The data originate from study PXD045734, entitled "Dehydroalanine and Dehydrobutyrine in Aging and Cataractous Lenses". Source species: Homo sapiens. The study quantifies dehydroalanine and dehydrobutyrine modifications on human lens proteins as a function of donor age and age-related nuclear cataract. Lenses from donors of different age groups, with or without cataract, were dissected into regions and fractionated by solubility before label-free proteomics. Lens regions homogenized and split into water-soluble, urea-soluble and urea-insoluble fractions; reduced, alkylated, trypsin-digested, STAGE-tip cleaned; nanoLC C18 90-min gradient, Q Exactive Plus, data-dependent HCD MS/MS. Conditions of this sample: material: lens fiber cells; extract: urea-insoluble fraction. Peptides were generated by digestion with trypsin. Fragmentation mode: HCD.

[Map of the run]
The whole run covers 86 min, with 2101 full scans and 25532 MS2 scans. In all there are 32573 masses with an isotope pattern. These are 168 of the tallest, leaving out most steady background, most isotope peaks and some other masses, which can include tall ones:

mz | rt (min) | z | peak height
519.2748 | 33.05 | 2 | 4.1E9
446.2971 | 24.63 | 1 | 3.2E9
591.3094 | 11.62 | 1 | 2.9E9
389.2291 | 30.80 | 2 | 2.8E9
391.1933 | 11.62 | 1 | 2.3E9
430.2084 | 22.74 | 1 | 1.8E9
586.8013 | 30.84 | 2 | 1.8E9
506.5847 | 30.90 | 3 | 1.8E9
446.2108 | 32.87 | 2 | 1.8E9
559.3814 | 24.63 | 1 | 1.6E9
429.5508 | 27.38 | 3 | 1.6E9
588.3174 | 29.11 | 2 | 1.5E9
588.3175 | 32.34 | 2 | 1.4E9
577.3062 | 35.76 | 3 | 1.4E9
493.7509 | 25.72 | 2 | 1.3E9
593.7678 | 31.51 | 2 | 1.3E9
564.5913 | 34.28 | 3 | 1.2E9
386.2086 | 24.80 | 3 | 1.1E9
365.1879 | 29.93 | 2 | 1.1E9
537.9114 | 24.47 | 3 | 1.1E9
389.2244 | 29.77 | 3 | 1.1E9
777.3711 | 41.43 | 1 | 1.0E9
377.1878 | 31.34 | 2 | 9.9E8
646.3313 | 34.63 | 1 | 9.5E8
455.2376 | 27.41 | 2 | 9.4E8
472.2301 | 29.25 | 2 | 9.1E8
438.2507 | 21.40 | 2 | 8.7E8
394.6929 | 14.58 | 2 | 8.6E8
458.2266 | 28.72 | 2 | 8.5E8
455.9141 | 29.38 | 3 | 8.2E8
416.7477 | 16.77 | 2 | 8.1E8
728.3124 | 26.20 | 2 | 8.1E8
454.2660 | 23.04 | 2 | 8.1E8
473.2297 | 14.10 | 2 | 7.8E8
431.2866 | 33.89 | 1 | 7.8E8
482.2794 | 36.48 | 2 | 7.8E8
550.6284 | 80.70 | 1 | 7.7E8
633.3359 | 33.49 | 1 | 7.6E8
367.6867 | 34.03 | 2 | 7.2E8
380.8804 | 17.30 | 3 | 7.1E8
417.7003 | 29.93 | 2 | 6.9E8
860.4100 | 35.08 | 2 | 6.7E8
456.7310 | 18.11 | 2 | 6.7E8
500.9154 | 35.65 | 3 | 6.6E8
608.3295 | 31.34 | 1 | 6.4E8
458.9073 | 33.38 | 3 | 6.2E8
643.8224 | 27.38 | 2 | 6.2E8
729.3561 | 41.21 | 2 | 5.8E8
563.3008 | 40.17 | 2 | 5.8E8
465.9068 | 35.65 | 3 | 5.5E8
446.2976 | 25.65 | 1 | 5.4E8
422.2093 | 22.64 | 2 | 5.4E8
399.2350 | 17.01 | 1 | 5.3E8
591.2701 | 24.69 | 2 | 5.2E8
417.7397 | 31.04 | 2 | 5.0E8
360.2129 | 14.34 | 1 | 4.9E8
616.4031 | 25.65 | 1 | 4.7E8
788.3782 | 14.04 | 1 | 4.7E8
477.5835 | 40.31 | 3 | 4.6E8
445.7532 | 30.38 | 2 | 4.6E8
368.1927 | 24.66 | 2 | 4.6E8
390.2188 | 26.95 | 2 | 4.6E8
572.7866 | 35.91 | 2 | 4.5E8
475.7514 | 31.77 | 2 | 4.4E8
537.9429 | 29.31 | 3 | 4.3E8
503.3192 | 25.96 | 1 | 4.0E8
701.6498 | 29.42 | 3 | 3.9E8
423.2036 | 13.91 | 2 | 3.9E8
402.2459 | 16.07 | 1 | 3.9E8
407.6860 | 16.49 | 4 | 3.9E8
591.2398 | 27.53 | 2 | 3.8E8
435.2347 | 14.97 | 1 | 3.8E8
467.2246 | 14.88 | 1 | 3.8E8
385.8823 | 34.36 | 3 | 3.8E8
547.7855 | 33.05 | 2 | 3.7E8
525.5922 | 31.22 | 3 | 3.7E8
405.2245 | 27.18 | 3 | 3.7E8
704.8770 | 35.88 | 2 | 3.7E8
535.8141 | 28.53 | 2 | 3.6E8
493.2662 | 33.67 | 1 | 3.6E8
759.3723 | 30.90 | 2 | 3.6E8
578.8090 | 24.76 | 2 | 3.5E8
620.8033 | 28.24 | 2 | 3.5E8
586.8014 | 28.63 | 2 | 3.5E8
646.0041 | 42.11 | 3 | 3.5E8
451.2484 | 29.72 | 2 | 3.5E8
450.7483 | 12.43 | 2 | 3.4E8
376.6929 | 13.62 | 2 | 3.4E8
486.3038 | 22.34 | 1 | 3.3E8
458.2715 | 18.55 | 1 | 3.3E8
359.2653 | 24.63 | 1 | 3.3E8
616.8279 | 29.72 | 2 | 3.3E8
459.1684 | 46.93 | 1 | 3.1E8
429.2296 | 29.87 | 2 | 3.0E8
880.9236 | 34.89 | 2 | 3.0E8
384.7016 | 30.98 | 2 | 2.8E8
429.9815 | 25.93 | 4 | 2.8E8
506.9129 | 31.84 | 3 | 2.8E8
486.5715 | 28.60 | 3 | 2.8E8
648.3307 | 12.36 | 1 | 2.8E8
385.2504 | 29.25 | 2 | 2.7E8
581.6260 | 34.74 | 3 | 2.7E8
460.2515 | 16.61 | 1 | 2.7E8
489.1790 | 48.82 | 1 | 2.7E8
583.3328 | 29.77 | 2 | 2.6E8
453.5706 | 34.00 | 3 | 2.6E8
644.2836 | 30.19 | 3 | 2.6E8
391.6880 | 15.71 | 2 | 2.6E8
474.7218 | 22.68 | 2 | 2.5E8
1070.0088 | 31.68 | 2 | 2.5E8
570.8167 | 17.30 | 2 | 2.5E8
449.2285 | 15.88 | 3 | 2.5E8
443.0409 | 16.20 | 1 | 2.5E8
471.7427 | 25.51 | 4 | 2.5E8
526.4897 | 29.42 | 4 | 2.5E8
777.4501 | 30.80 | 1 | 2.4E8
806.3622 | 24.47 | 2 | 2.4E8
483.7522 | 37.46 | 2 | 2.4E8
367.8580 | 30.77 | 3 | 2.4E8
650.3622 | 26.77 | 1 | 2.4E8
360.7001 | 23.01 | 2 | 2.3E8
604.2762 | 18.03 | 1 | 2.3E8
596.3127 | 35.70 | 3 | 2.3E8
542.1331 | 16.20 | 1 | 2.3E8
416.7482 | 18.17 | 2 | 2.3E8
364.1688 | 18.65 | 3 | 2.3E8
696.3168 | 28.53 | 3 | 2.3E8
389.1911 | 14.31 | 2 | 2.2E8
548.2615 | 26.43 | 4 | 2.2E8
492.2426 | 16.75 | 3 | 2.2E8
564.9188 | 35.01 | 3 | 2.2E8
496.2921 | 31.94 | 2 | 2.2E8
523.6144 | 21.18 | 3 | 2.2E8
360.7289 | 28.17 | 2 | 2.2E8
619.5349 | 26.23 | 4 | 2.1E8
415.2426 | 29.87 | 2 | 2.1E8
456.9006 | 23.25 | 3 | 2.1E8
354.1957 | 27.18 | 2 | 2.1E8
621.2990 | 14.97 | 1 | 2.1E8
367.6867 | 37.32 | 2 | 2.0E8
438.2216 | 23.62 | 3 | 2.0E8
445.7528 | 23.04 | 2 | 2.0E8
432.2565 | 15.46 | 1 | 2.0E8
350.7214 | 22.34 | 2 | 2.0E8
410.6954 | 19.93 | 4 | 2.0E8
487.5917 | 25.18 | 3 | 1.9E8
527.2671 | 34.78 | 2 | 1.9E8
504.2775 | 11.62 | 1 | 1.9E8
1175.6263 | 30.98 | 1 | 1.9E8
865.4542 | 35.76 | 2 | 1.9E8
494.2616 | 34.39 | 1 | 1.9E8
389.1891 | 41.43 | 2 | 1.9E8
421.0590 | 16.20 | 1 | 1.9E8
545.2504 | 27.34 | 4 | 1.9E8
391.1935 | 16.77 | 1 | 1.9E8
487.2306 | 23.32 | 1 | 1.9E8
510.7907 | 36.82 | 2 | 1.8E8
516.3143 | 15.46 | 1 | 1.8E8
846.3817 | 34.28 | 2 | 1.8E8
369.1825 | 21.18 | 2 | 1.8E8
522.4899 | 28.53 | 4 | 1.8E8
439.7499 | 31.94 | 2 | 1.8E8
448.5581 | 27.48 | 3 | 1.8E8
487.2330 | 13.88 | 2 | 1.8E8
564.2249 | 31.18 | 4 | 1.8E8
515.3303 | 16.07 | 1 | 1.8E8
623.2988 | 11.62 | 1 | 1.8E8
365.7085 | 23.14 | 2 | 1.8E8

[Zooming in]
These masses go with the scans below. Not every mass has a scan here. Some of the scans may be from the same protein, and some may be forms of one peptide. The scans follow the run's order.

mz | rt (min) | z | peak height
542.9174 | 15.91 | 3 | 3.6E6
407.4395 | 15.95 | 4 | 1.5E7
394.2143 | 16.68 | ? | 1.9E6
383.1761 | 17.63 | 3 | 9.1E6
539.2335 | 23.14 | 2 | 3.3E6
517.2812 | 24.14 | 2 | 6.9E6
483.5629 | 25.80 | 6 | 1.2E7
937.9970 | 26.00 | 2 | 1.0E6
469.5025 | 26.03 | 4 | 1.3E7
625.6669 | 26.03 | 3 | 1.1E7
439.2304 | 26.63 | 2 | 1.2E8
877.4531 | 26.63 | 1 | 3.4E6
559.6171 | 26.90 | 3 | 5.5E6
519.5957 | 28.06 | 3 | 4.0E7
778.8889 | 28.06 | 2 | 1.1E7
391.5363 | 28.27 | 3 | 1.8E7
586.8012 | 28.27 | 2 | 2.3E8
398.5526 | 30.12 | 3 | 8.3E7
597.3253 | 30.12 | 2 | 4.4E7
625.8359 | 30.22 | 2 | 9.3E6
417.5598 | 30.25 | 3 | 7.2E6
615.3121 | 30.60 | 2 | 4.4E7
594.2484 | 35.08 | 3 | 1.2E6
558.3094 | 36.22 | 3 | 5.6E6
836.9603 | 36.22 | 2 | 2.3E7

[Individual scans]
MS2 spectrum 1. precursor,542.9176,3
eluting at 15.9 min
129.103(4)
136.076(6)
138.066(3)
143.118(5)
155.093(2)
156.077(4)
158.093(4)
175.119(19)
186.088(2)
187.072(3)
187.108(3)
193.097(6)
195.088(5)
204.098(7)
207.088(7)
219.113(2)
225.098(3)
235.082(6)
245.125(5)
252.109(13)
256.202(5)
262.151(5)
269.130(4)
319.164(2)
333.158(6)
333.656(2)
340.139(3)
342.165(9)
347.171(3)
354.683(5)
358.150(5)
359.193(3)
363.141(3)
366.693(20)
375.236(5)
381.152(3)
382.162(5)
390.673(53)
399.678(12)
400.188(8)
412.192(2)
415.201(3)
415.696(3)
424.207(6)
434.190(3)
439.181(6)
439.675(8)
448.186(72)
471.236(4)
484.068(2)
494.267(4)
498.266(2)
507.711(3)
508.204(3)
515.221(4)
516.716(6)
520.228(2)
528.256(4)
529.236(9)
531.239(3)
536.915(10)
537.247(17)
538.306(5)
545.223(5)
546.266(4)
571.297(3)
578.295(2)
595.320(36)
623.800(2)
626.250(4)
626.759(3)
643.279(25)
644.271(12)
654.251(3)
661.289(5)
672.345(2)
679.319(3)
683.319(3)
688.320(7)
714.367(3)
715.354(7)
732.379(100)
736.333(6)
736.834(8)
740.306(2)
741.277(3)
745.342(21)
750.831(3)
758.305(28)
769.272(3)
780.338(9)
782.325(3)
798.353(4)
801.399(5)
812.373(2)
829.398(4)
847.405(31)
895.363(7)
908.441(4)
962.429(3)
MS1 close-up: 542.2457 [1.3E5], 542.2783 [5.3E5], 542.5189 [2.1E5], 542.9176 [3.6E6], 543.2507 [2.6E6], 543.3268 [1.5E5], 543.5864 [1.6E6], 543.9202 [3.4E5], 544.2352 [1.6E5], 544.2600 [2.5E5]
Proposed sequence: HNERQDDHGYISR, 99%
Matched peaks: {"136.076": "immonium Y", "158.093": "y1-NH3", "175.119": "y1", "195.088": "int(HG)", "235.082": "b2-NH3", "245.125": "y2-NH3", "252.109": "b2", "262.151": "y2", "269.130": "b4 2+", "333.158": "b5 2+", "358.150": "int(HGY)", "363.141": "b3-H2O", "366.693": "y6 2+", "375.236": "y3", "381.152": "b3", "382.162": "b6-NH3 2+", "390.673": "b6 2+", "415.201": "y7-H2O 2+", "415.696": "y7-NH3 2+", "424.207": "y7 2+", "439.181": "b7-H2O 2+", "439.675": "b7-NH3 2+", "448.186": "b7 2+", "471.236": "int(HGYI)", "507.711": "b8-H2O 2+", "508.204": "b8-NH3 2+", "515.221": "int(RQDD)", "516.716": "b8 2+", "520.228": "b4-NH3", "528.256": "int(NERQ)", "529.236": "int(ERQD)", "536.915": "precursor-H2O 3+", "537.247": "precursor-H2O 3+ 13C", "545.223": "b9 2+", "578.295": "y5-NH3", "595.320": "y5", "623.800": "y10 2+", "626.759": "b10 2+", "679.319": "y11-H2O 2+", "688.320": "y11 2+", "714.367": "y6-H2O", "715.354": "y6-NH3", "732.379": "y6", "736.333": "y12-H2O 2+", "736.834": "y12-NH3 2+", "745.342": "y12 2+", "780.338": "b6", "829.398": "y7-H2O", "847.405": "y7", "895.363": "b7", "962.429": "y8"}

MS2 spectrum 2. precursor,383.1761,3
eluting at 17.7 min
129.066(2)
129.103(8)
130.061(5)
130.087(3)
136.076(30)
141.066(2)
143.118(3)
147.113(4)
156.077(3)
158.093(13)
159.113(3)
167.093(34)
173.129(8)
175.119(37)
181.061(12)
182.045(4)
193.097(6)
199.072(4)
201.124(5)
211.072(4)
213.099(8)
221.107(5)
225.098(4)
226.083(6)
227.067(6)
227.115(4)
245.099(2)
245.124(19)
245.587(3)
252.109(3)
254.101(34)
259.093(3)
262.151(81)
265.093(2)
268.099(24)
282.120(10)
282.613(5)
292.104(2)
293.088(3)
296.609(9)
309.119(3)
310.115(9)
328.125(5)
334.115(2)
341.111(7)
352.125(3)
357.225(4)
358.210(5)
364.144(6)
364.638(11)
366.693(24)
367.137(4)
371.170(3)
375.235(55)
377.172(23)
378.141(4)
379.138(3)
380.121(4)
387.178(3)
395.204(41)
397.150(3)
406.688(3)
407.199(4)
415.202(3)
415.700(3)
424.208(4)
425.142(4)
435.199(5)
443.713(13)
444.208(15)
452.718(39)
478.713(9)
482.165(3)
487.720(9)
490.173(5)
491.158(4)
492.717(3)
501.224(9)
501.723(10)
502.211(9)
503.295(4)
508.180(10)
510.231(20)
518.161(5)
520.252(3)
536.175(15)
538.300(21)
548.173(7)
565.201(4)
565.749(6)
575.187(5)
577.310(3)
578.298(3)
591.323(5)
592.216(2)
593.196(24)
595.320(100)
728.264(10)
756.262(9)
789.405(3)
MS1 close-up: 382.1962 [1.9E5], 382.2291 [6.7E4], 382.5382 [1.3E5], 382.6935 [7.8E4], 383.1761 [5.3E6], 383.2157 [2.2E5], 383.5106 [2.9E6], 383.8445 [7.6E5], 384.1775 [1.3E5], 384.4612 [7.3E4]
Against scan 1, this peptide measures about 479.22 Da lighter. Recurring here: that scan's y1, y2, y3 and y5.
Proposed sequence: QDDH[Carbamidomethyl]GYISR, 75%
Matched peaks: {"136.076": "immonium Y", "158.093": "y1-NH3", "173.129": "int(IS-CO)", "175.119": "y1", "201.124": "int(IS)", "226.083": "b2-H2O", "227.067": "b2-NH3", "245.124": "y2-NH3", "252.109": "int(H[Carbamidomethyl]G)", "262.151": "y2", "268.099": "b4-H2O 2+", "282.120": "int(DH[Carbamidomethyl]-CO)", "296.609": "b5-H2O 2+", "310.115": "int(DH[Carbamidomethyl])", "341.111": "b3-H2O", "357.225": "y3-H2O", "358.210": "y3-NH3", "367.137": "int(DH[Carbamidomethyl]G)", "375.235": "y3", "377.172": "precursor-H2O 3+", "378.141": "b6-H2O 2+", "395.204": "y6 2+", "425.142": "int(DDH[Carbamidomethyl])", "443.713": "y7-H2O 2+", "444.208": "y7-NH3 2+", "452.718": "y7 2+", "482.165": "int(DDH[Carbamidomethyl]G)", "501.224": "y8-H2O 2+", "501.723": "y8-NH3 2+", "510.231": "y8 2+", "536.175": "b4-NH3", "538.300": "y4", "577.310": "y5-H2O", "578.298": "y5-NH3", "592.216": "b5-H2O", "593.196": "b5-NH3", "595.320": "y5", "756.262": "b6-NH3", "789.405": "y6"}

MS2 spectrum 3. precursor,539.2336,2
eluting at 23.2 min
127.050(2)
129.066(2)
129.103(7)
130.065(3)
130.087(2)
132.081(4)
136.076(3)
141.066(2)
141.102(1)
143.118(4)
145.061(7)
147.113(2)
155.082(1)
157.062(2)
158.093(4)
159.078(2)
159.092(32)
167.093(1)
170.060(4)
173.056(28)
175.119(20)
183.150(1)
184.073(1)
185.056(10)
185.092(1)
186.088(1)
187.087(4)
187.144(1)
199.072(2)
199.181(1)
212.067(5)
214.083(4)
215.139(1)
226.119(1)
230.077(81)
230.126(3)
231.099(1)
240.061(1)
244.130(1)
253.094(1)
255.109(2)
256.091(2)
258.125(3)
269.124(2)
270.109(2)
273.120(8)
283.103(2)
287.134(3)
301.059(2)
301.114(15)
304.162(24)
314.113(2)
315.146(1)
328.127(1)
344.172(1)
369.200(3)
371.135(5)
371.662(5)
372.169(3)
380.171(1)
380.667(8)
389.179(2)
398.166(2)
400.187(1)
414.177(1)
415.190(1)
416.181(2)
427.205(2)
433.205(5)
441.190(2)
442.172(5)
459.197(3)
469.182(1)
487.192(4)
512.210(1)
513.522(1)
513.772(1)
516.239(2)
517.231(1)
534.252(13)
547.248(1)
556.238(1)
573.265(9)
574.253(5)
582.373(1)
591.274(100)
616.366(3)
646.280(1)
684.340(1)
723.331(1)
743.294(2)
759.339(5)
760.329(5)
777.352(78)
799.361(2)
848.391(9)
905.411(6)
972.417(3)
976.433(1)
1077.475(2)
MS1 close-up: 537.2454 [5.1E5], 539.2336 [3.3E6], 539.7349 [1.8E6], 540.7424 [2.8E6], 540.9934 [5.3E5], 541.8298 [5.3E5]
Proposed sequence: DGGAWGTEQ[Deamidated]R, 99%
Matched peaks: {"129.066": "int(GA)", "141.066": "int(GT-H2O)", "145.061": "a2", "158.093": "y1-NH3", "159.078": "int(GT)", "159.092": "immonium W", "173.056": "b2", "175.119": "y1", "186.088": "int(GGA)", "212.067": "b3-H2O", "230.077": "b3", "231.099": "int(TE)", "258.125": "int(AW)", "273.120": "a4", "283.103": "b4-H2O", "287.134": "y2-NH3", "301.114": "b4", "304.162": "y2", "315.146": "int(GAW)", "372.169": "int(GGAW)", "380.171": "y6-H2O 2+", "380.667": "y6-NH3 2+", "389.179": "y6 2+", "415.190": "y3-H2O", "416.181": "y3-NH3", "433.205": "y3", "459.197": "a5", "469.182": "b5-H2O", "487.192": "b5", "516.239": "y4-H2O", "517.231": "y4-NH3", "534.252": "y4", "573.265": "y5-H2O", "574.253": "y5-NH3", "591.274": "y5", "759.339": "y6-H2O", "760.329": "y6-NH3", "777.352": "y6", "848.391": "y7", "905.411": "y8"}

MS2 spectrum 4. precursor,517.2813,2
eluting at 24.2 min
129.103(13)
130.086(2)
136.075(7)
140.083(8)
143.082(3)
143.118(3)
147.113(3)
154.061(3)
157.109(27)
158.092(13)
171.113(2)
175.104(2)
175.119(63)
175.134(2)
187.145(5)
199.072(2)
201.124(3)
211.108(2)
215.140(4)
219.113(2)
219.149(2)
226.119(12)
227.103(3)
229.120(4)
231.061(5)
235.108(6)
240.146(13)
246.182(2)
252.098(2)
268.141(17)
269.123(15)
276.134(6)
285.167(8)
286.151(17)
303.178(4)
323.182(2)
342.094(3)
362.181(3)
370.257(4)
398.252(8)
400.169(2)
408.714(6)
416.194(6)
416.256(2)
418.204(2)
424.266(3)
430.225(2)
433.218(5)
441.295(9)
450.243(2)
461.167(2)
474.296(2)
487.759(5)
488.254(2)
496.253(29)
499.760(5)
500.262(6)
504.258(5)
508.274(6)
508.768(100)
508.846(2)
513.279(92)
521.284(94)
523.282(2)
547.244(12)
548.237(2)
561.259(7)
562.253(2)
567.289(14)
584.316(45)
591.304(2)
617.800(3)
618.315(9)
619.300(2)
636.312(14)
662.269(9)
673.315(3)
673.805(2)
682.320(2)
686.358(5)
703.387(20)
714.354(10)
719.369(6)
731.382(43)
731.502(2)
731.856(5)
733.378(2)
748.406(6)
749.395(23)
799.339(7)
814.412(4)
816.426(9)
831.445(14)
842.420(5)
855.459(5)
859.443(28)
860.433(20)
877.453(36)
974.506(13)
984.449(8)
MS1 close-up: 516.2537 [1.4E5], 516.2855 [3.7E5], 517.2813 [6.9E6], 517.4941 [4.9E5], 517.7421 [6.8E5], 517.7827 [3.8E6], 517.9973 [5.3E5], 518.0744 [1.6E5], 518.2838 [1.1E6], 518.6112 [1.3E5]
Proposed sequence: RQLDAFQR, 99%
Matched peaks: {"157.109": "y1-H2O", "158.092": "y1-NH3", "175.119": "y1", "201.124": "int(LD-CO)", "219.113": "int(AF)", "229.120": "int(LD)", "268.141": "b2-NH3", "276.134": "int(FQ)", "285.167": "b2", "286.151": "y2-NH3", "303.178": "y2", "370.257": "a3", "398.252": "b3", "430.225": "b7 2+", "433.218": "y3-NH3", "450.243": "y3", "496.253": "b4-NH3", "504.258": "y4-NH3", "508.274": "precursor-H2O 2+", "508.768": "precursor-NH3 2+", "513.279": "b4", "521.284": "y4", "567.289": "b5-NH3", "584.316": "b5", "636.312": "y5", "703.387": "a6", "714.354": "b6-NH3", "731.382": "b6", "749.395": "y6", "831.445": "a7", "842.420": "b7-NH3", "859.443": "b7", "860.433": "y7-NH3", "877.453": "y7"}

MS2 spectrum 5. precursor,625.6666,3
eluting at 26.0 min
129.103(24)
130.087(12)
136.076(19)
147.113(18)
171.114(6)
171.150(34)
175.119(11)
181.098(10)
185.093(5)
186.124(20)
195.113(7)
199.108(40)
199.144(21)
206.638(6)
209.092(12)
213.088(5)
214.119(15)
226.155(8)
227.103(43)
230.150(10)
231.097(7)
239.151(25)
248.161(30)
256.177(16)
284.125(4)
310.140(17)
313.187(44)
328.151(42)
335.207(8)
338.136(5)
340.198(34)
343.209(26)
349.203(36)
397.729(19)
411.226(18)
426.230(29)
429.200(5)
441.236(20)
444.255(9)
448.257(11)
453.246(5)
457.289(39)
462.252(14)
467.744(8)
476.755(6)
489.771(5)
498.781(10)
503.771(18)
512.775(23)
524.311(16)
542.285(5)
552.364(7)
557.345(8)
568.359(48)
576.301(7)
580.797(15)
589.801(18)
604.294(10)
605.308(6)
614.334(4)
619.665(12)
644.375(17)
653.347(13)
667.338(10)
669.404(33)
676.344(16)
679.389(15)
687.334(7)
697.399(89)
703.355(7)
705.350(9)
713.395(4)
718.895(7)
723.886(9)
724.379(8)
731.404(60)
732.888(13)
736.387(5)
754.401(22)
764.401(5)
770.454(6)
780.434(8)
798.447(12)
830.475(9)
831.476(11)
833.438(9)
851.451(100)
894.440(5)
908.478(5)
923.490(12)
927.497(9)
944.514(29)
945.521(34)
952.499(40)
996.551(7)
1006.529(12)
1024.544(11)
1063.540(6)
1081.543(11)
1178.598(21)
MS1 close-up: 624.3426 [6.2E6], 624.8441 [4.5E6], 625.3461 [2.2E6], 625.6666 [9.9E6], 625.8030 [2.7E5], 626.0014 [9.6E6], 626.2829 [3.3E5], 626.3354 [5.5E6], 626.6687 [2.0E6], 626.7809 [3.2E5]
Proposed sequence: VRSPKEPETPTELYTK, 99%
Matched peaks: {"129.103": "y1-H2O", "130.087": "y1-NH3", "136.076": "immonium Y", "147.113": "y1", "171.114": "int(TP-CO)", "181.098": "int(TP-H2O)", "185.093": "int(SP)", "199.108": "int(TP)", "209.092": "int(EP-H2O)", "213.088": "int(ET-H2O)", "226.155": "int(PK)", "227.103": "int(EP)", "230.150": "y2-H2O", "231.097": "int(ET)", "239.151": "b2-NH3", "248.161": "y2", "256.177": "b2", "310.140": "int(PET-H2O)", "313.187": "int(SPK)", "328.151": "int(PET)", "340.198": "b6-H2O 2+", "343.209": "b3", "349.203": "b6 2+", "397.729": "b7 2+", "411.226": "y3", "426.230": "y7 2+", "429.200": "int(ETPT)", "441.236": "int(PTEL)", "453.246": "b8-H2O 2+", "462.252": "b8 2+", "467.744": "y8-H2O 2+", "476.755": "y8 2+", "503.771": "b9-H2O 2+", "512.775": "b9 2+", "524.311": "y4", "568.359": "b5", "580.797": "y10-H2O 2+", "589.801": "y10 2+", "604.294": "int(PTELY)", "619.665": "precursor-H2O 3+", "653.347": "y5", "667.338": "b12-H2O 2+", "669.404": "a6", "676.344": "b12 2+", "679.389": "b6-H2O", "697.399": "b6", "705.350": "int(PTELYT)", "723.886": "b13-H2O 2+", "724.379": "b13-NH3 2+", "732.888": "b13 2+", "736.387": "y6-H2O", "754.401": "y6", "833.438": "y7-H2O", "851.451": "y7", "923.490": "b8", "952.499": "y8", "996.551": "a9", "1006.529": "b9-H2O", "1024.544": "b9", "1063.540": "y9-H2O", "1081.543": "y9", "1178.598": "y10"}

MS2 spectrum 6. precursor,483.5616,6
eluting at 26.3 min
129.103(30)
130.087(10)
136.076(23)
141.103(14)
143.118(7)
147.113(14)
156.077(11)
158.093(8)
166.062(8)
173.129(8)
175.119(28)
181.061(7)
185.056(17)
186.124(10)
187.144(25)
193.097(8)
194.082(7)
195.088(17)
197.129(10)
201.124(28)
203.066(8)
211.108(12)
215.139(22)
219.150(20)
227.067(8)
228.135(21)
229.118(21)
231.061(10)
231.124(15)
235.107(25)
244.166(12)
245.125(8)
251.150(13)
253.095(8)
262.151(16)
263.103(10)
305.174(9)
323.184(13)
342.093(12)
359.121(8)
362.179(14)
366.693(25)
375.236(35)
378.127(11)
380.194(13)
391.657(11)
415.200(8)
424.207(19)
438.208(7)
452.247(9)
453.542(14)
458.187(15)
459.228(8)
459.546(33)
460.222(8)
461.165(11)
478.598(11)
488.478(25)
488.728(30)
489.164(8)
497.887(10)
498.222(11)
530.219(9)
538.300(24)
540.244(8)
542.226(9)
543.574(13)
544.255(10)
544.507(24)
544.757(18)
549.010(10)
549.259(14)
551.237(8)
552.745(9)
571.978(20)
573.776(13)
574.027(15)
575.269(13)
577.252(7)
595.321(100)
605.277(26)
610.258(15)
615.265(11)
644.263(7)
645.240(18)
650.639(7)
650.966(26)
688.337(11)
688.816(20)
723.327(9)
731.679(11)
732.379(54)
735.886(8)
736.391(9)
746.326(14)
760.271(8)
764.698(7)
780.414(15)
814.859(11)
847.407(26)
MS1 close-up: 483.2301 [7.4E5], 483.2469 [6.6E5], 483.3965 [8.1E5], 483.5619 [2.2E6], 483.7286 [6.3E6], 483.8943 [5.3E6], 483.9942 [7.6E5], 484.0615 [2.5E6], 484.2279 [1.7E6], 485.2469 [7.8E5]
Against scan 1, the neutral mass is about 1269.59 Da heavier. Shared peaks include that scan's y1, y2, y3, y5, y6, y6 2+, y7 and y7 2+.
Proposed sequence: VQDDFVEIHGKHN[Deamidated]ERQ[Deamidated]DDHGYISR, 95%
Matched peaks: {"136.076": "immonium Y", "158.093": "y1-NH3", "175.119": "y1", "211.108": "b2-NH3", "228.135": "b2", "245.125": "y2-NH3", "262.151": "y2", "323.184": "int(HGK)", "359.121": "int(QDD)", "366.693": "y6 2+", "375.236": "y3", "378.127": "int(DDF)", "380.194": "int(EIH)", "415.200": "y7-H2O 2+", "424.207": "y7 2+", "438.208": "int(GKHN[Deamidated])", "458.187": "b4", "459.546": "y11 3+", "497.887": "y12 3+", "498.222": "y12 3+ 13C", "530.219": "int(N[Deamidated]ERQ[Deamidated])", "538.300": "y4", "543.574": "y13 3+", "595.321": "y5", "605.277": "y15 3+", "650.966": "y16 3+", "688.816": "y11 2+", "731.679": "y18 3+", "732.379": "y6", "746.326": "y12 2+", "764.698": "y19 3+", "814.859": "y13 2+", "847.407": "y7"}

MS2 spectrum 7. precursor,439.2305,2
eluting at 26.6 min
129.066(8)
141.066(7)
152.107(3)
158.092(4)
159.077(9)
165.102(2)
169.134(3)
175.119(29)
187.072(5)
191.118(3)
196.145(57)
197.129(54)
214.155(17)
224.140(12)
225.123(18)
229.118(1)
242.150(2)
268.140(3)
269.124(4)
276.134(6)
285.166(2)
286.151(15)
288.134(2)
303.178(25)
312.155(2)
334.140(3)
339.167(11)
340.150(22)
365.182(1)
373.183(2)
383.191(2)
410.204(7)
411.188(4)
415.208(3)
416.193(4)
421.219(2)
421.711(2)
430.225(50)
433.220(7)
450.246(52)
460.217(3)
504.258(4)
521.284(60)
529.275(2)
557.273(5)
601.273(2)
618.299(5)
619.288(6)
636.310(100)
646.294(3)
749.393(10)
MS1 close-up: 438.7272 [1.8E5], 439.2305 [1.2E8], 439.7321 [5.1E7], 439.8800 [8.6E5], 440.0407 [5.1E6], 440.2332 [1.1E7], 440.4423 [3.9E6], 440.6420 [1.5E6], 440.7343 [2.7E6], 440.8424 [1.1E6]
Relative to scan 4, this peptide measures about 156.10 Da lighter. Recurring here: that scan's y1, y2, y3, y4, y5 and y6. Moved by the same mass: scan 4's b3 to 242.150 (b2 here).
Proposed sequence: QLDAFQR, 99%
Matched peaks: {"158.092": "y1-NH3", "159.077": "int(DA-CO)", "175.119": "y1", "187.072": "int(DA)", "214.155": "a2", "224.140": "b2-H2O", "225.123": "b2-NH3", "229.118": "int(LD)", "242.150": "b2", "276.134": "int(FQ)", "285.166": "y2-H2O", "286.151": "y2-NH3", "303.178": "y2", "334.140": "int(DAF)", "339.167": "b3-H2O", "340.150": "b3-NH3", "410.204": "b4-H2O", "411.188": "b4-NH3", "430.225": "precursor-H2O 2+", "433.220": "y3-NH3", "450.246": "y3", "504.258": "y4-NH3", "521.284": "y4", "557.273": "b5-H2O", "618.299": "y5-H2O", "619.288": "y5-NH3", "636.310": "y5", "749.393": "y6"}

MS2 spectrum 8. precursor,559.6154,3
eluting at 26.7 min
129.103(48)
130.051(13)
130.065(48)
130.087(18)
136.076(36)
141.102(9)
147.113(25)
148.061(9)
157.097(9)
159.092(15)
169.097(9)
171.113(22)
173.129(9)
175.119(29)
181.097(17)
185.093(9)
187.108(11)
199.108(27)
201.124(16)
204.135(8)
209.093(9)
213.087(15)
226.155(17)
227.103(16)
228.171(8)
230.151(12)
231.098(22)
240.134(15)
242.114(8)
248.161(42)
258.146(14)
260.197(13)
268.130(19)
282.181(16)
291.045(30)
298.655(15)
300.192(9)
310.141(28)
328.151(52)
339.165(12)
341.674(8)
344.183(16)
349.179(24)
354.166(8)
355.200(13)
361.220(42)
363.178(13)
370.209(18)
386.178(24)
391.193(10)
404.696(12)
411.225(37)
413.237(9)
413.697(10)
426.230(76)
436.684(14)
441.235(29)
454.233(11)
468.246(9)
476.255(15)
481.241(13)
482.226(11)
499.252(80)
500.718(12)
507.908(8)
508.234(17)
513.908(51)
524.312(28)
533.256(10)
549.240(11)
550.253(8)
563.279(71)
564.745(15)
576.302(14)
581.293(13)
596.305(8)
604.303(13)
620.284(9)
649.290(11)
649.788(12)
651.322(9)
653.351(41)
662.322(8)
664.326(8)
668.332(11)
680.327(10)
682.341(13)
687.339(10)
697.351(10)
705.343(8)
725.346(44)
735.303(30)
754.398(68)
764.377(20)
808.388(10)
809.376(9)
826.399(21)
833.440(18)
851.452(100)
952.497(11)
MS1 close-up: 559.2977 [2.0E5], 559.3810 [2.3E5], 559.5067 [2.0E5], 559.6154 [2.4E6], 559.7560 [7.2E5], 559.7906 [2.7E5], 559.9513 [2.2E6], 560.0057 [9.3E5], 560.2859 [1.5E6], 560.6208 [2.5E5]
Relative to scan 5, this peptide measures about 198.15 Da lighter. The peaks in common include that scan's y2, y3, y4, y5, y6, y7, y7 2+ and y8. Shifted by that mass, divided by the ion's charge: that scan's b5 to 370.209 (b3 here), b6 to 499.252 (b4 here), b7 2+ to 298.655 (b5 2+ here), b8 to 725.346 (b6 here), b8 2+ to 363.178 (b6 2+ here).
Proposed sequence: [Carbamidomethyl]-SPKEPETPTELYTK, 60% / SPK[Carbamidomethyl]EPETPTELYTK, 10%
These differ only in where the modification sits.
Matched peaks, taking the likeliest candidate: {"129.103": "y1-H2O", "130.087": "y1-NH3", "136.076": "immonium Y", "147.113": "y1", "171.113": "int(TP-CO)", "181.097": "int(TP-H2O)", "199.108": "int(TP)", "209.093": "int(EP-H2O)", "213.087": "int(ET-H2O)", "226.155": "int(PK)", "227.103": "int(EP)", "230.151": "y2-H2O", "231.098": "int(ET)", "240.134": "int(KE-H2O)", "242.114": "b2", "248.161": "y2", "258.146": "int(KE)", "298.655": "b5 2+", "310.141": "int(PET-H2O)", "328.151": "int(PET)", "344.183": "int(TEL)", "355.200": "int(PKE)", "363.178": "b6 2+", "370.209": "b3", "404.696": "b7-H2O 2+", "411.225": "y3", "413.697": "b7 2+", "426.230": "y7 2+", "441.235": "int(PTEL)", "481.241": "b4-H2O", "482.226": "b4-NH3", "499.252": "b4", "524.312": "y4", "581.293": "y10-NH3 2+", "596.305": "b5", "653.351": "y5", "682.341": "int(PKEPET)", "697.351": "a6", "705.343": "int(PTELYT)", "725.346": "b6", "754.398": "y6", "808.388": "b7-H2O", "809.376": "b7-NH3", "826.399": "b7", "833.440": "y7-H2O", "851.452": "y7", "952.497": "y8"}

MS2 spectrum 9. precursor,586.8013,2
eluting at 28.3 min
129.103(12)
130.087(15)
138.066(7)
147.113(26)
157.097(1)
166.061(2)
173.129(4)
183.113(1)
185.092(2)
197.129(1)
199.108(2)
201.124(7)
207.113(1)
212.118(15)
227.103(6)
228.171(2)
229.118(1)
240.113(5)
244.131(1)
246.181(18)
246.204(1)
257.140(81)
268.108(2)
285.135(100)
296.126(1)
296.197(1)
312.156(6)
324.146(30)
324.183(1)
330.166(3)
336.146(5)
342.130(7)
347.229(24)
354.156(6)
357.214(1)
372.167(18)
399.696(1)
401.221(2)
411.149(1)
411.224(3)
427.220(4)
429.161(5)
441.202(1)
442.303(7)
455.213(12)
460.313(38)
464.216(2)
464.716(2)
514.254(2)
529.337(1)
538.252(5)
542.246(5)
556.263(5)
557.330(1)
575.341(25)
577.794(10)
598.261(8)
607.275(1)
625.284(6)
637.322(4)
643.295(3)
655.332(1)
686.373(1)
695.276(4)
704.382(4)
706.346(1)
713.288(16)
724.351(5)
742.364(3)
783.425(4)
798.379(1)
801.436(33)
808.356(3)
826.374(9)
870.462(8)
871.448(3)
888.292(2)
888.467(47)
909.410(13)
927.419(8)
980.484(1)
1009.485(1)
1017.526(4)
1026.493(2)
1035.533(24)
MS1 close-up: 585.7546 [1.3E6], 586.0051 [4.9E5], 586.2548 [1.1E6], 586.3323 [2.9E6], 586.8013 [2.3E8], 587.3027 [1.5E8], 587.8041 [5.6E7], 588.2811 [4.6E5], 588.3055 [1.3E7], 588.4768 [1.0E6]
Proposed sequence: HFSPEDLTVK, 99%
Matched peaks: {"129.103": "y1-H2O", "130.087": "y1-NH3", "147.113": "y1", "157.097": "int(SP-CO)", "173.129": "int(TV-CO)", "183.113": "int(TV-H2O)", "185.092": "int(SP)", "199.108": "int(PE-CO)", "201.124": "int(TV)", "227.103": "int(PE)", "228.171": "y2-H2O", "229.118": "int(DL)", "246.181": "y2", "257.140": "a2", "285.135": "b2", "312.156": "int(DLT-H2O)", "330.166": "int(DLT)", "342.130": "int(PED)", "347.229": "y3", "354.156": "b3-H2O", "372.167": "b3", "401.221": "y7 2+", "429.161": "int(SPED)", "442.303": "y4-H2O", "455.213": "b8-H2O 2+", "460.313": "y4", "464.216": "b8 2+", "464.716": "b8 2+ 13C", "556.263": "int(PEDLT)", "557.330": "y5-H2O", "575.341": "y5", "577.794": "precursor-H2O 2+", "598.261": "b5", "655.332": "int(PEDLTV)", "686.373": "y6-H2O", "695.276": "b6-H2O", "704.382": "y6", "713.288": "b6", "783.425": "y7-H2O", "798.379": "a7", "801.436": "y7", "808.356": "b7-H2O", "826.374": "b7", "870.462": "y8-H2O", "871.448": "y8-NH3", "888.467": "y8", "909.410": "b8-H2O", "927.419": "b8", "1017.526": "y9-H2O", "1026.493": "b9", "1035.533": "y9"}

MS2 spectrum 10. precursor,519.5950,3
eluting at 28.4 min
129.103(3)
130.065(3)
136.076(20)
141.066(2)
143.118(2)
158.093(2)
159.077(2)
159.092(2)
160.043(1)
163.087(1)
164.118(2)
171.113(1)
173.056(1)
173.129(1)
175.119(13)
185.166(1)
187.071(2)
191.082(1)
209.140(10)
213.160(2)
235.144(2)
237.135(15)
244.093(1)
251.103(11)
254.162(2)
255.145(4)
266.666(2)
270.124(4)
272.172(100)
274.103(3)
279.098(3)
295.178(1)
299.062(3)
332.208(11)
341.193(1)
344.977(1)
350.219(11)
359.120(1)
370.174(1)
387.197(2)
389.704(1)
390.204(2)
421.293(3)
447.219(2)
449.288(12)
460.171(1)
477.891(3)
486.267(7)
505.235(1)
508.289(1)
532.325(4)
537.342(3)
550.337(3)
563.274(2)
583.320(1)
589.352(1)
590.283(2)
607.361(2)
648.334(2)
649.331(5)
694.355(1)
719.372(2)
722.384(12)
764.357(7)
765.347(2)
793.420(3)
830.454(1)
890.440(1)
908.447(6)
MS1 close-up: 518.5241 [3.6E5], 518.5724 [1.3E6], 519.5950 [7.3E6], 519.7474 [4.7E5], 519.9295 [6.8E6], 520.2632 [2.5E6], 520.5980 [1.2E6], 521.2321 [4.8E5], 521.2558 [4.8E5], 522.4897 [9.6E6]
Proposed sequence: HVLVTGDAN[Deamidated]YVDPR, 99%
Matched peaks: {"136.076": "immonium Y", "141.066": "int(TG-H2O)", "158.093": "y1-NH3", "159.077": "int(TG)", "173.056": "int(GD)", "175.119": "y1", "185.166": "int(VL-CO)", "187.071": "int(DA)", "209.140": "a2", "213.160": "int(VL)", "237.135": "b2", "244.093": "int(GDA)", "251.103": "int(N[Deamidated]Y-CO)", "254.162": "y2-H2O", "255.145": "y2-NH3", "266.666": "b5-H2O 2+", "272.172": "y2", "274.103": "int(TGD)", "279.098": "int(N[Deamidated]Y)", "295.178": "b6-H2O 2+", "332.208": "b3-H2O", "350.219": "b3", "359.120": "int(GDAN[Deamidated])", "370.174": "y3-NH3", "387.197": "y3", "421.293": "a4", "449.288": "b4", "486.267": "y4", "532.325": "b5-H2O", "550.337": "b5", "589.352": "b6-H2O", "607.361": "b6", "649.331": "y5", "722.384": "b7", "764.357": "y6", "793.420": "b8", "890.440": "b9-H2O", "908.447": "b9"}

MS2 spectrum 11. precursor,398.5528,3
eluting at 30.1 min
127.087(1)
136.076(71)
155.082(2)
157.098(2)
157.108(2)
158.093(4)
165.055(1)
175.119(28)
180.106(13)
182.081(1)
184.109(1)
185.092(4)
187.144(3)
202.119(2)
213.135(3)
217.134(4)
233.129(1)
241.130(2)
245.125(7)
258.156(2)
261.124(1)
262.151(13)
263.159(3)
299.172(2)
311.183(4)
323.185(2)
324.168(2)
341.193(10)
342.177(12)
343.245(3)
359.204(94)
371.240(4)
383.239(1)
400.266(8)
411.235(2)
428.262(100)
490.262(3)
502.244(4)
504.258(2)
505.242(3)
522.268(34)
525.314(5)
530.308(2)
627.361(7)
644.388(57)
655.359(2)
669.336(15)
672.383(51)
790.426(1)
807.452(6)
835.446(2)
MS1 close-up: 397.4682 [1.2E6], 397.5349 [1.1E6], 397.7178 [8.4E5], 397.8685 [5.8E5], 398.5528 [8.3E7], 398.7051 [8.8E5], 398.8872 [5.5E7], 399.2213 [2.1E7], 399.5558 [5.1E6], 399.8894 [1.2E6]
Proposed sequence: RTLGPFYPSR, 99%
Matched peaks: {"127.087": "int(GP-CO)", "136.076": "immonium Y", "155.082": "int(GP)", "157.098": "int(PS-CO)", "157.108": "y1-H2O", "158.093": "y1-NH3", "175.119": "y1", "180.106": "y3 2+", "185.092": "int(PS)", "233.129": "int(YP-CO)", "241.130": "b2-NH3", "245.125": "y2-NH3", "258.156": "b2", "261.124": "int(YP)", "262.151": "y2", "263.159": "b5 2+", "341.193": "y3-H2O", "342.177": "y3-NH3", "343.245": "a3", "359.204": "y3", "371.240": "b3", "400.266": "a4", "411.235": "b4-NH3", "428.262": "b4", "504.258": "y4-H2O", "505.242": "y4-NH3", "522.268": "y4", "525.314": "b5", "644.388": "a6", "655.359": "b6-NH3", "669.336": "y5", "672.383": "b6", "807.452": "a7", "835.446": "b7"}

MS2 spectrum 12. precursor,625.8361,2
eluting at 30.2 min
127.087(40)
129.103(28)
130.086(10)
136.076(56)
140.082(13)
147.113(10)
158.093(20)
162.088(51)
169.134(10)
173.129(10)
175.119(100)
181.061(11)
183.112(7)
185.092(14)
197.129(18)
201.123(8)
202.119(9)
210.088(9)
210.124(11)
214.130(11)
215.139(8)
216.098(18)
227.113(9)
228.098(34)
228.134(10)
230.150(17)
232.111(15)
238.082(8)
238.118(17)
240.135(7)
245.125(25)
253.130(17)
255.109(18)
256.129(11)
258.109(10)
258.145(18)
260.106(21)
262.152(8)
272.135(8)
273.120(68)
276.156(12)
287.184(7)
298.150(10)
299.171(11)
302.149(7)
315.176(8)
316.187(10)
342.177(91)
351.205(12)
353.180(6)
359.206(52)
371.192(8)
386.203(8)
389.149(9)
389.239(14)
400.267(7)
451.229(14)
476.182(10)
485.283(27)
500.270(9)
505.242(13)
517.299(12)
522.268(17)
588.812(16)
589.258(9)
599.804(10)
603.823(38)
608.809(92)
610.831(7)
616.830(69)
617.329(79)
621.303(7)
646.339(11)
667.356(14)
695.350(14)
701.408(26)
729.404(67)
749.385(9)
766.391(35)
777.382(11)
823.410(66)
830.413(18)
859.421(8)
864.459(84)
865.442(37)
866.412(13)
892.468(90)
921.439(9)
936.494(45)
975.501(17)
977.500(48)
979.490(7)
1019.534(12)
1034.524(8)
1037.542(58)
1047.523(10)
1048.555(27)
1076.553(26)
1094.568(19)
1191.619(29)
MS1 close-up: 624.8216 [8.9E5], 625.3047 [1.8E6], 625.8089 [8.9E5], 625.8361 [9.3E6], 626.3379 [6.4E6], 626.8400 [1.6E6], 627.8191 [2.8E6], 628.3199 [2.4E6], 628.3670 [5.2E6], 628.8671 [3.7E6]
Compared with scan 11, the neutral mass is about 57.02 Da heavier. Shared peaks include that scan's y1, y2, y3 and y4. Shifted by that mass: scan 11's b2 to 315.176, b4 to 485.283, b6 to 729.404, b7 to 892.468.
Proposed sequence: [Carbamidomethyl]-RTLGPFYPSR, 90%
Matched peaks: {"136.076": "immonium Y", "158.093": "y1-NH3", "175.119": "y1", "185.092": "int(PS)", "197.129": "int(TL-H2O)", "214.130": "b1", "215.139": "int(TL)", "245.125": "y2-NH3", "262.152": "y2", "287.184": "a2", "298.150": "b2-NH3", "302.149": "int(GPF)", "315.176": "b2", "342.177": "y3-NH3", "359.206": "y3", "400.267": "a3", "485.283": "b4", "505.242": "y4-NH3", "522.268": "y4", "616.830": "precursor-H2O 2+", "617.329": "precursor-NH3 2+", "701.408": "a6", "729.404": "b6", "766.391": "y6", "823.410": "y7", "892.468": "b7", "936.494": "y8", "1019.534": "y9-H2O", "1037.542": "y9", "1048.555": "a9", "1076.553": "b9"}

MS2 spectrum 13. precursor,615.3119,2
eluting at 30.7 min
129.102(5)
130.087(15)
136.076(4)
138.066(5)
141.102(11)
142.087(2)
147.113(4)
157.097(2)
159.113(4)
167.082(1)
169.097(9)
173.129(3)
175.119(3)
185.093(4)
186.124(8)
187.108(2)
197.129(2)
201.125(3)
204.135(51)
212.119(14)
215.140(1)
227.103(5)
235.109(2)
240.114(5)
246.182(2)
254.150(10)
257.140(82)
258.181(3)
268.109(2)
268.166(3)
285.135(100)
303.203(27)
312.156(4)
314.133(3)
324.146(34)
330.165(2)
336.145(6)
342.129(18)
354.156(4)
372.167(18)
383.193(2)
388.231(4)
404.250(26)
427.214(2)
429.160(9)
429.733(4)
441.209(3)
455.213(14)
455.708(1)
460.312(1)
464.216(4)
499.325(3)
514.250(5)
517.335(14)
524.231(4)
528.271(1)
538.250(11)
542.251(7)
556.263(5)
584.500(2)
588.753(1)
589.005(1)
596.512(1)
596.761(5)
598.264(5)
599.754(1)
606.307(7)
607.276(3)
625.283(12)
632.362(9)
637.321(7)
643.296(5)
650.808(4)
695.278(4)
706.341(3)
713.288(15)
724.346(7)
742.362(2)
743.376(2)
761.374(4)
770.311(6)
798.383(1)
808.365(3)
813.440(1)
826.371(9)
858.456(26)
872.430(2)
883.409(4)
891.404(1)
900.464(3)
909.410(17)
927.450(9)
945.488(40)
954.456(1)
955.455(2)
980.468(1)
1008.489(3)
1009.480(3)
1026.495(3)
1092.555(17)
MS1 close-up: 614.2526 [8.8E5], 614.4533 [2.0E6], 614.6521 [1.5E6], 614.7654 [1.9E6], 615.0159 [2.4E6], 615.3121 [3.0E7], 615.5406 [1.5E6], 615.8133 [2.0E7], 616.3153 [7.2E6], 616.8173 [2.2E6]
Proposed sequence: no confident match

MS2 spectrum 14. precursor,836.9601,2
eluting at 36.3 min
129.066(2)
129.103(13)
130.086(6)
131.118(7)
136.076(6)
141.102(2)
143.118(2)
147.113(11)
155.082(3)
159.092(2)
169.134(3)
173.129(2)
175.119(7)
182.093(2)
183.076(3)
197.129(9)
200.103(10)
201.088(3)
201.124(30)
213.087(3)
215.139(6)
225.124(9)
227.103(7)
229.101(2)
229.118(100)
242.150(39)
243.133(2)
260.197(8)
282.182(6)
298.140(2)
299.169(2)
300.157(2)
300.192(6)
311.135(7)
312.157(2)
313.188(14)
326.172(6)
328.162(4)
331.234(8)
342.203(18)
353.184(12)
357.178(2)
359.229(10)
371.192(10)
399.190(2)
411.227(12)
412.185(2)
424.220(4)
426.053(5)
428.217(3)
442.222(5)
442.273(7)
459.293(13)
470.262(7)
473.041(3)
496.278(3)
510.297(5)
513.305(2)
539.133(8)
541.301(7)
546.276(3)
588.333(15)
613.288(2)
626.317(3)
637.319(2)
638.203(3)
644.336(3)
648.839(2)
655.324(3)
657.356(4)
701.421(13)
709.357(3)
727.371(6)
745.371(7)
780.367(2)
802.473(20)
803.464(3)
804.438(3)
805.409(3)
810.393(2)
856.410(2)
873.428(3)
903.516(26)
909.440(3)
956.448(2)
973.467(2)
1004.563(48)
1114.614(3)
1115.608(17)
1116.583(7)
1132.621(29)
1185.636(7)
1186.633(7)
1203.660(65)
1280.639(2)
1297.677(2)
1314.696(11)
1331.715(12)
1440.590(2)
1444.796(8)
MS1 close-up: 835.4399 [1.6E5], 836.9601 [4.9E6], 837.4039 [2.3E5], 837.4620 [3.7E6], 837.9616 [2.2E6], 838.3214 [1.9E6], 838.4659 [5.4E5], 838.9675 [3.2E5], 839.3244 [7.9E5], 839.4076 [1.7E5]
Proposed sequence: VELQAQTTTLEQAIK, 99%
Matched peaks: {"129.103": "y1-H2O", "130.086": "y1-NH3", "147.113": "y1", "197.129": "int(TL-H2O)", "200.103": "int(QA)", "201.124": "a2", "215.139": "int(TL)", "225.124": "int(EL-H2O)", "229.118": "b2", "242.150": "int(LQ)", "243.133": "int(EL)", "260.197": "y2", "313.188": "int(LQA)", "328.162": "int(QAQ)", "331.234": "y3", "342.203": "b3", "353.184": "int(ELQ-H2O)", "371.192": "int(ELQ)", "459.293": "y4", "470.262": "b4", "513.305": "a5", "541.301": "b5", "588.333": "y5", "657.356": "y12-H2O 2+", "701.421": "y6", "802.473": "y7", "903.516": "y8", "1004.563": "y9", "1114.614": "y10-H2O", "1132.621": "y10", "1186.633": "y11-NH3", "1203.660": "y11", "1314.696": "y12-NH3", "1331.715": "y12", "1444.796": "y13"}

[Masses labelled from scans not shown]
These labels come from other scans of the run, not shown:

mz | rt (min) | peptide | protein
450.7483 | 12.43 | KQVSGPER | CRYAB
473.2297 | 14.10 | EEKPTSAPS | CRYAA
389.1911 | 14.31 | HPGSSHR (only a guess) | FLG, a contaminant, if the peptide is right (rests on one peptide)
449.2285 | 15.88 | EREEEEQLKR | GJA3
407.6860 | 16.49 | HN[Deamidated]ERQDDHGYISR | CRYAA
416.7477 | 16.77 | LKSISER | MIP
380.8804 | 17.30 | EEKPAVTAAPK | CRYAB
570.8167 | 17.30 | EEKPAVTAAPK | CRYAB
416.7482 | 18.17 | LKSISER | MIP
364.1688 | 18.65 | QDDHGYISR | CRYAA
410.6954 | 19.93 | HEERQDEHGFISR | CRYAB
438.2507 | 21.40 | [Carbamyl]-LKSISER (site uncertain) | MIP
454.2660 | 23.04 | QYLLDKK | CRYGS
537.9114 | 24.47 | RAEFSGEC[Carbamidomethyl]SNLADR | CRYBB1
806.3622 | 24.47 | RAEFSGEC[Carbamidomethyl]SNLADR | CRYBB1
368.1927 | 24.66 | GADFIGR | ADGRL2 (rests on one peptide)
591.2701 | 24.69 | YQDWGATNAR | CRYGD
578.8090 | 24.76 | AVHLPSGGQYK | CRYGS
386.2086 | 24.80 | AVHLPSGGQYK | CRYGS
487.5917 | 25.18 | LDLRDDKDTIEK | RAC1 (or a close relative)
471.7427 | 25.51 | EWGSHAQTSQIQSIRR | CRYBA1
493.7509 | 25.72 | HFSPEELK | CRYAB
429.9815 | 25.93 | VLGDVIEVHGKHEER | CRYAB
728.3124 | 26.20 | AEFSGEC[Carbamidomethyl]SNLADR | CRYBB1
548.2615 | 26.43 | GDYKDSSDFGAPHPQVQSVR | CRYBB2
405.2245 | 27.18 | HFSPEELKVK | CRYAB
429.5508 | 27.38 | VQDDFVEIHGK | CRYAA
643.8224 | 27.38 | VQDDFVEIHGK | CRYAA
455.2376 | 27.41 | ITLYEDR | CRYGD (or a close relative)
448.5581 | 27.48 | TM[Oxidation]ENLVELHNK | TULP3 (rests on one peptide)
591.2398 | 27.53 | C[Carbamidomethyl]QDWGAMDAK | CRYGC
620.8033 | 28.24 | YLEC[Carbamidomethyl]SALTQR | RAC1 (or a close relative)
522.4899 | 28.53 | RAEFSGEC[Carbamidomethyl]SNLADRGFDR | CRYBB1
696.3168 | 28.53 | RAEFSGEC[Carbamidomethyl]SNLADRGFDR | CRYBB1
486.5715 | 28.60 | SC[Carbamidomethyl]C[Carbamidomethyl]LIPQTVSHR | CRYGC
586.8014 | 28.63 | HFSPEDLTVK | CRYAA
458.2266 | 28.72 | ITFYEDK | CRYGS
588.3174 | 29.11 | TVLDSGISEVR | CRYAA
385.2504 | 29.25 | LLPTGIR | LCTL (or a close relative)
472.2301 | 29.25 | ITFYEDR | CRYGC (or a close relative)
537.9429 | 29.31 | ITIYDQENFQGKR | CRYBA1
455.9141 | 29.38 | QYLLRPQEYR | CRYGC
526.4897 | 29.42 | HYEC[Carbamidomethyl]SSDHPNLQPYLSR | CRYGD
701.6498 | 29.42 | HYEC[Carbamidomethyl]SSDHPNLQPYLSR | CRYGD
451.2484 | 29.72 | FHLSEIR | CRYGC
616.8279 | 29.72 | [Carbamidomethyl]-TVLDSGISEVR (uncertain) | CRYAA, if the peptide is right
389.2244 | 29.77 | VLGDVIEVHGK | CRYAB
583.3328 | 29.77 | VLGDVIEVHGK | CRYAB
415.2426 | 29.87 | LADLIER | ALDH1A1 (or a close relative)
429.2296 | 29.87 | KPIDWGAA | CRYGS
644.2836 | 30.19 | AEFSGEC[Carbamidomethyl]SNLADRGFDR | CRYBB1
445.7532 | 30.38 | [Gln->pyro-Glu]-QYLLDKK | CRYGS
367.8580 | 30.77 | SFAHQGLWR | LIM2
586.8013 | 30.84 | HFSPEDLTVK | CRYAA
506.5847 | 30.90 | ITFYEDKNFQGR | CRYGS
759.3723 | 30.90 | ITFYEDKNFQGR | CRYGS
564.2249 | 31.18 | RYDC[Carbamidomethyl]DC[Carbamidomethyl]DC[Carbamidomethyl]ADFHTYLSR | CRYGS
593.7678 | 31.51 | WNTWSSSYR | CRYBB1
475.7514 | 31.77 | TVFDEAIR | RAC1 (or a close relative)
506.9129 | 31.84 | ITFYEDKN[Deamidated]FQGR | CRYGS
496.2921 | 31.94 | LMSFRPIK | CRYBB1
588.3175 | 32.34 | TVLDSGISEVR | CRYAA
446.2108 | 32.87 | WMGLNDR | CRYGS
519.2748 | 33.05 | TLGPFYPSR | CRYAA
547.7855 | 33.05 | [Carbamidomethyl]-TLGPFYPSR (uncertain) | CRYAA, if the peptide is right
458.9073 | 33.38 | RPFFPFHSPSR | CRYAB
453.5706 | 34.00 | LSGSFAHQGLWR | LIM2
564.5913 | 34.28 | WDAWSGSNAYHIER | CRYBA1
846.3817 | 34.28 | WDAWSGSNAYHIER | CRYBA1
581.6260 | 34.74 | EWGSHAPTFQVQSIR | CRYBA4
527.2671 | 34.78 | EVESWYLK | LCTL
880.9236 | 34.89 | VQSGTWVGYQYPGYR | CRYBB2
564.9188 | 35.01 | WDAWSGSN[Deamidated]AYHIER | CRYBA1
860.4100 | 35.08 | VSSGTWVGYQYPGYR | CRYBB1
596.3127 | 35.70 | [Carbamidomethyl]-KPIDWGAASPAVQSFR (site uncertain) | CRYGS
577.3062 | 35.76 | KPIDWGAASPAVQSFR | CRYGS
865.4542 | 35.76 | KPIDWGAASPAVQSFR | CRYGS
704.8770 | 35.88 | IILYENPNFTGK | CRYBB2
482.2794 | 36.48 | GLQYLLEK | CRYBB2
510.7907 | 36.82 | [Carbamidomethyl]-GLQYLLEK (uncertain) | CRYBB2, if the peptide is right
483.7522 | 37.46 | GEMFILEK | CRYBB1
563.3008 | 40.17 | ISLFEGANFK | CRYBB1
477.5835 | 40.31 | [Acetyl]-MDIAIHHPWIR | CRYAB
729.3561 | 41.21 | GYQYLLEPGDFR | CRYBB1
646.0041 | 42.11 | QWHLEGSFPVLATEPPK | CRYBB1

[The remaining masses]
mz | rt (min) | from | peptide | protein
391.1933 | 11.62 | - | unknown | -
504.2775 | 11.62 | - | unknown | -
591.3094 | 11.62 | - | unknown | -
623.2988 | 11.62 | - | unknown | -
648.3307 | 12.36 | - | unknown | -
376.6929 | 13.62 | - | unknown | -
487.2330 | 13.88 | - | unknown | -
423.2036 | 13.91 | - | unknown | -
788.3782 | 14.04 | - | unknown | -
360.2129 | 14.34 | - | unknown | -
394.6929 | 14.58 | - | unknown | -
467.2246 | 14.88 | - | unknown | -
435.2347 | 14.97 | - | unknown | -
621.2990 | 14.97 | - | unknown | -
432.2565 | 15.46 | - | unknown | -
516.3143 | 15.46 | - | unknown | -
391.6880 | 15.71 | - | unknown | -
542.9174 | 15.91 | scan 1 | HNERQDDHGYISR | CRYAA
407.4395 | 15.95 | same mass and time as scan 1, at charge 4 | HNERQDDHGYISR | CRYAA
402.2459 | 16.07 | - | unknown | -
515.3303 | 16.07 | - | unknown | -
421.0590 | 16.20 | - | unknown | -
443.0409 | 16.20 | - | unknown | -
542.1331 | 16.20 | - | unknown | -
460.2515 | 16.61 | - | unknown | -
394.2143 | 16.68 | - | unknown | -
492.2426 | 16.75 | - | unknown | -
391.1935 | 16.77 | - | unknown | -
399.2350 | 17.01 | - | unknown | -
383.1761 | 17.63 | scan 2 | QDDH[Carbamidomethyl]GYISR (uncertain) | CRYAA, if the peptide is right
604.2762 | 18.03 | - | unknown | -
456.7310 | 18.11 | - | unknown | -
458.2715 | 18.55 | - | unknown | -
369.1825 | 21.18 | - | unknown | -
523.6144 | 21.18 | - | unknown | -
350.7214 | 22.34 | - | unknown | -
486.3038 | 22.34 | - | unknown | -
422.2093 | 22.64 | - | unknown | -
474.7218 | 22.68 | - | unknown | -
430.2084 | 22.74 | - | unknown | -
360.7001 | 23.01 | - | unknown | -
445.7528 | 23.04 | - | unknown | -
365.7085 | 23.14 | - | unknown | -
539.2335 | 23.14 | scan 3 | DGGAWGTEQ[Deamidated]R | LGALS1
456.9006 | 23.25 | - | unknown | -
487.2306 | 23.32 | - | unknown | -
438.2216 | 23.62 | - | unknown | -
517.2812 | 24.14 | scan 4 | RQLDAFQR | BFSP1
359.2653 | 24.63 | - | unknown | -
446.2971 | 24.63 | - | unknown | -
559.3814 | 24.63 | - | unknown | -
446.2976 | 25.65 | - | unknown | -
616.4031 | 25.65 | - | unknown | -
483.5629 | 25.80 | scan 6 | VQDDFVEIHGKHN[Deamidated]ERQ[Deamidated]DDHGYISR | CRYAA
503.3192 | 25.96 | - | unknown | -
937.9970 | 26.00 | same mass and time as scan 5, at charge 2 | VRSPKEPETPTELYTK | BFSP1
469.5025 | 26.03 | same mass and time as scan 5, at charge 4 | VRSPKEPETPTELYTK | BFSP1
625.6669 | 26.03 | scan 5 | VRSPKEPETPTELYTK | BFSP1
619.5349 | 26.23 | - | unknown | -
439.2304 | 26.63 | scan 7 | QLDAFQR | BFSP1
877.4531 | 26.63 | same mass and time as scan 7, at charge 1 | QLDAFQR | BFSP1
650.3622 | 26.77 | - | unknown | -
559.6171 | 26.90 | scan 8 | [Carbamidomethyl]-SPKEPETPTELYTK (uncertain) | BFSP1, if the peptide is right
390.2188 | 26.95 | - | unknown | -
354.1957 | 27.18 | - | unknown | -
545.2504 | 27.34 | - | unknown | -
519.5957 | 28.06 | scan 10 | HVLVTGDAN[Deamidated]YVDPR | BFSP1
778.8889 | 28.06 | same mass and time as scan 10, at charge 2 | HVLVTGDAN[Deamidated]YVDPR | BFSP1
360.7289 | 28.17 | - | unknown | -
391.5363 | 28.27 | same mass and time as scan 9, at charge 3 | HFSPEDLTVK | CRYAA
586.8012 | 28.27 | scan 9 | HFSPEDLTVK | CRYAA
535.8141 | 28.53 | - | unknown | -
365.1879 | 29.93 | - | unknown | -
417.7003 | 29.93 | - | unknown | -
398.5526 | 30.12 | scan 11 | RTLGPFYPSR | CRYAA
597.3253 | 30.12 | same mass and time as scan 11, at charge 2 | RTLGPFYPSR | CRYAA
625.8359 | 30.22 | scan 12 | [Carbamidomethyl]-RTLGPFYPSR | CRYAA
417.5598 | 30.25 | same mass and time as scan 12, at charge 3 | [Carbamidomethyl]-RTLGPFYPSR | CRYAA
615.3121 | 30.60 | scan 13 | unknown | -
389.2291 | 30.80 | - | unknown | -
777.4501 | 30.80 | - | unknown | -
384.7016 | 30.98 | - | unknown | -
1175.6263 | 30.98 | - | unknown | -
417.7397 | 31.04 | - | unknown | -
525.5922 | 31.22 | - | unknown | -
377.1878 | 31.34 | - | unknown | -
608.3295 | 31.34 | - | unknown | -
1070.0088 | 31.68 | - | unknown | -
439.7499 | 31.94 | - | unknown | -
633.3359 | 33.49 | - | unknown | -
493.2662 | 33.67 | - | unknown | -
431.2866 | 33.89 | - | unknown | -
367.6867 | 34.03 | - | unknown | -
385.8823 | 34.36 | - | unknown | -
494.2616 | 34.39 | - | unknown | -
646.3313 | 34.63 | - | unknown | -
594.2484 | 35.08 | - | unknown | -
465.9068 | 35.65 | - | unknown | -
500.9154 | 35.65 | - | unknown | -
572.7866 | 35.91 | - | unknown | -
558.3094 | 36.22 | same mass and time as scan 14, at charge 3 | VELQAQTTTLEQAIK | BFSP1
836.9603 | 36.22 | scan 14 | VELQAQTTTLEQAIK | BFSP1
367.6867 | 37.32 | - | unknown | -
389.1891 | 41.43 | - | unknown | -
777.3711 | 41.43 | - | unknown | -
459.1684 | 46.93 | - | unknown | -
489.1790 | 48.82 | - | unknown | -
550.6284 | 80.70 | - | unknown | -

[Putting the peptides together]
- Scans 1, 6, 9, 11 and 12: 4 peptides of Alpha-crystallin A chain (CRYAA, P02489). These scans cover residues 12-21 and 79-112 of its 173 residues. Scan 2 may belong here too.
- Scans 4, 5, 7, 10 and 14: 5 peptides of Filensin (BFSP1, Q12934). These scans cover residues 70-77, 240-254, 452-467 and 470-483 of its 665 residues. Scan 8 may belong here too.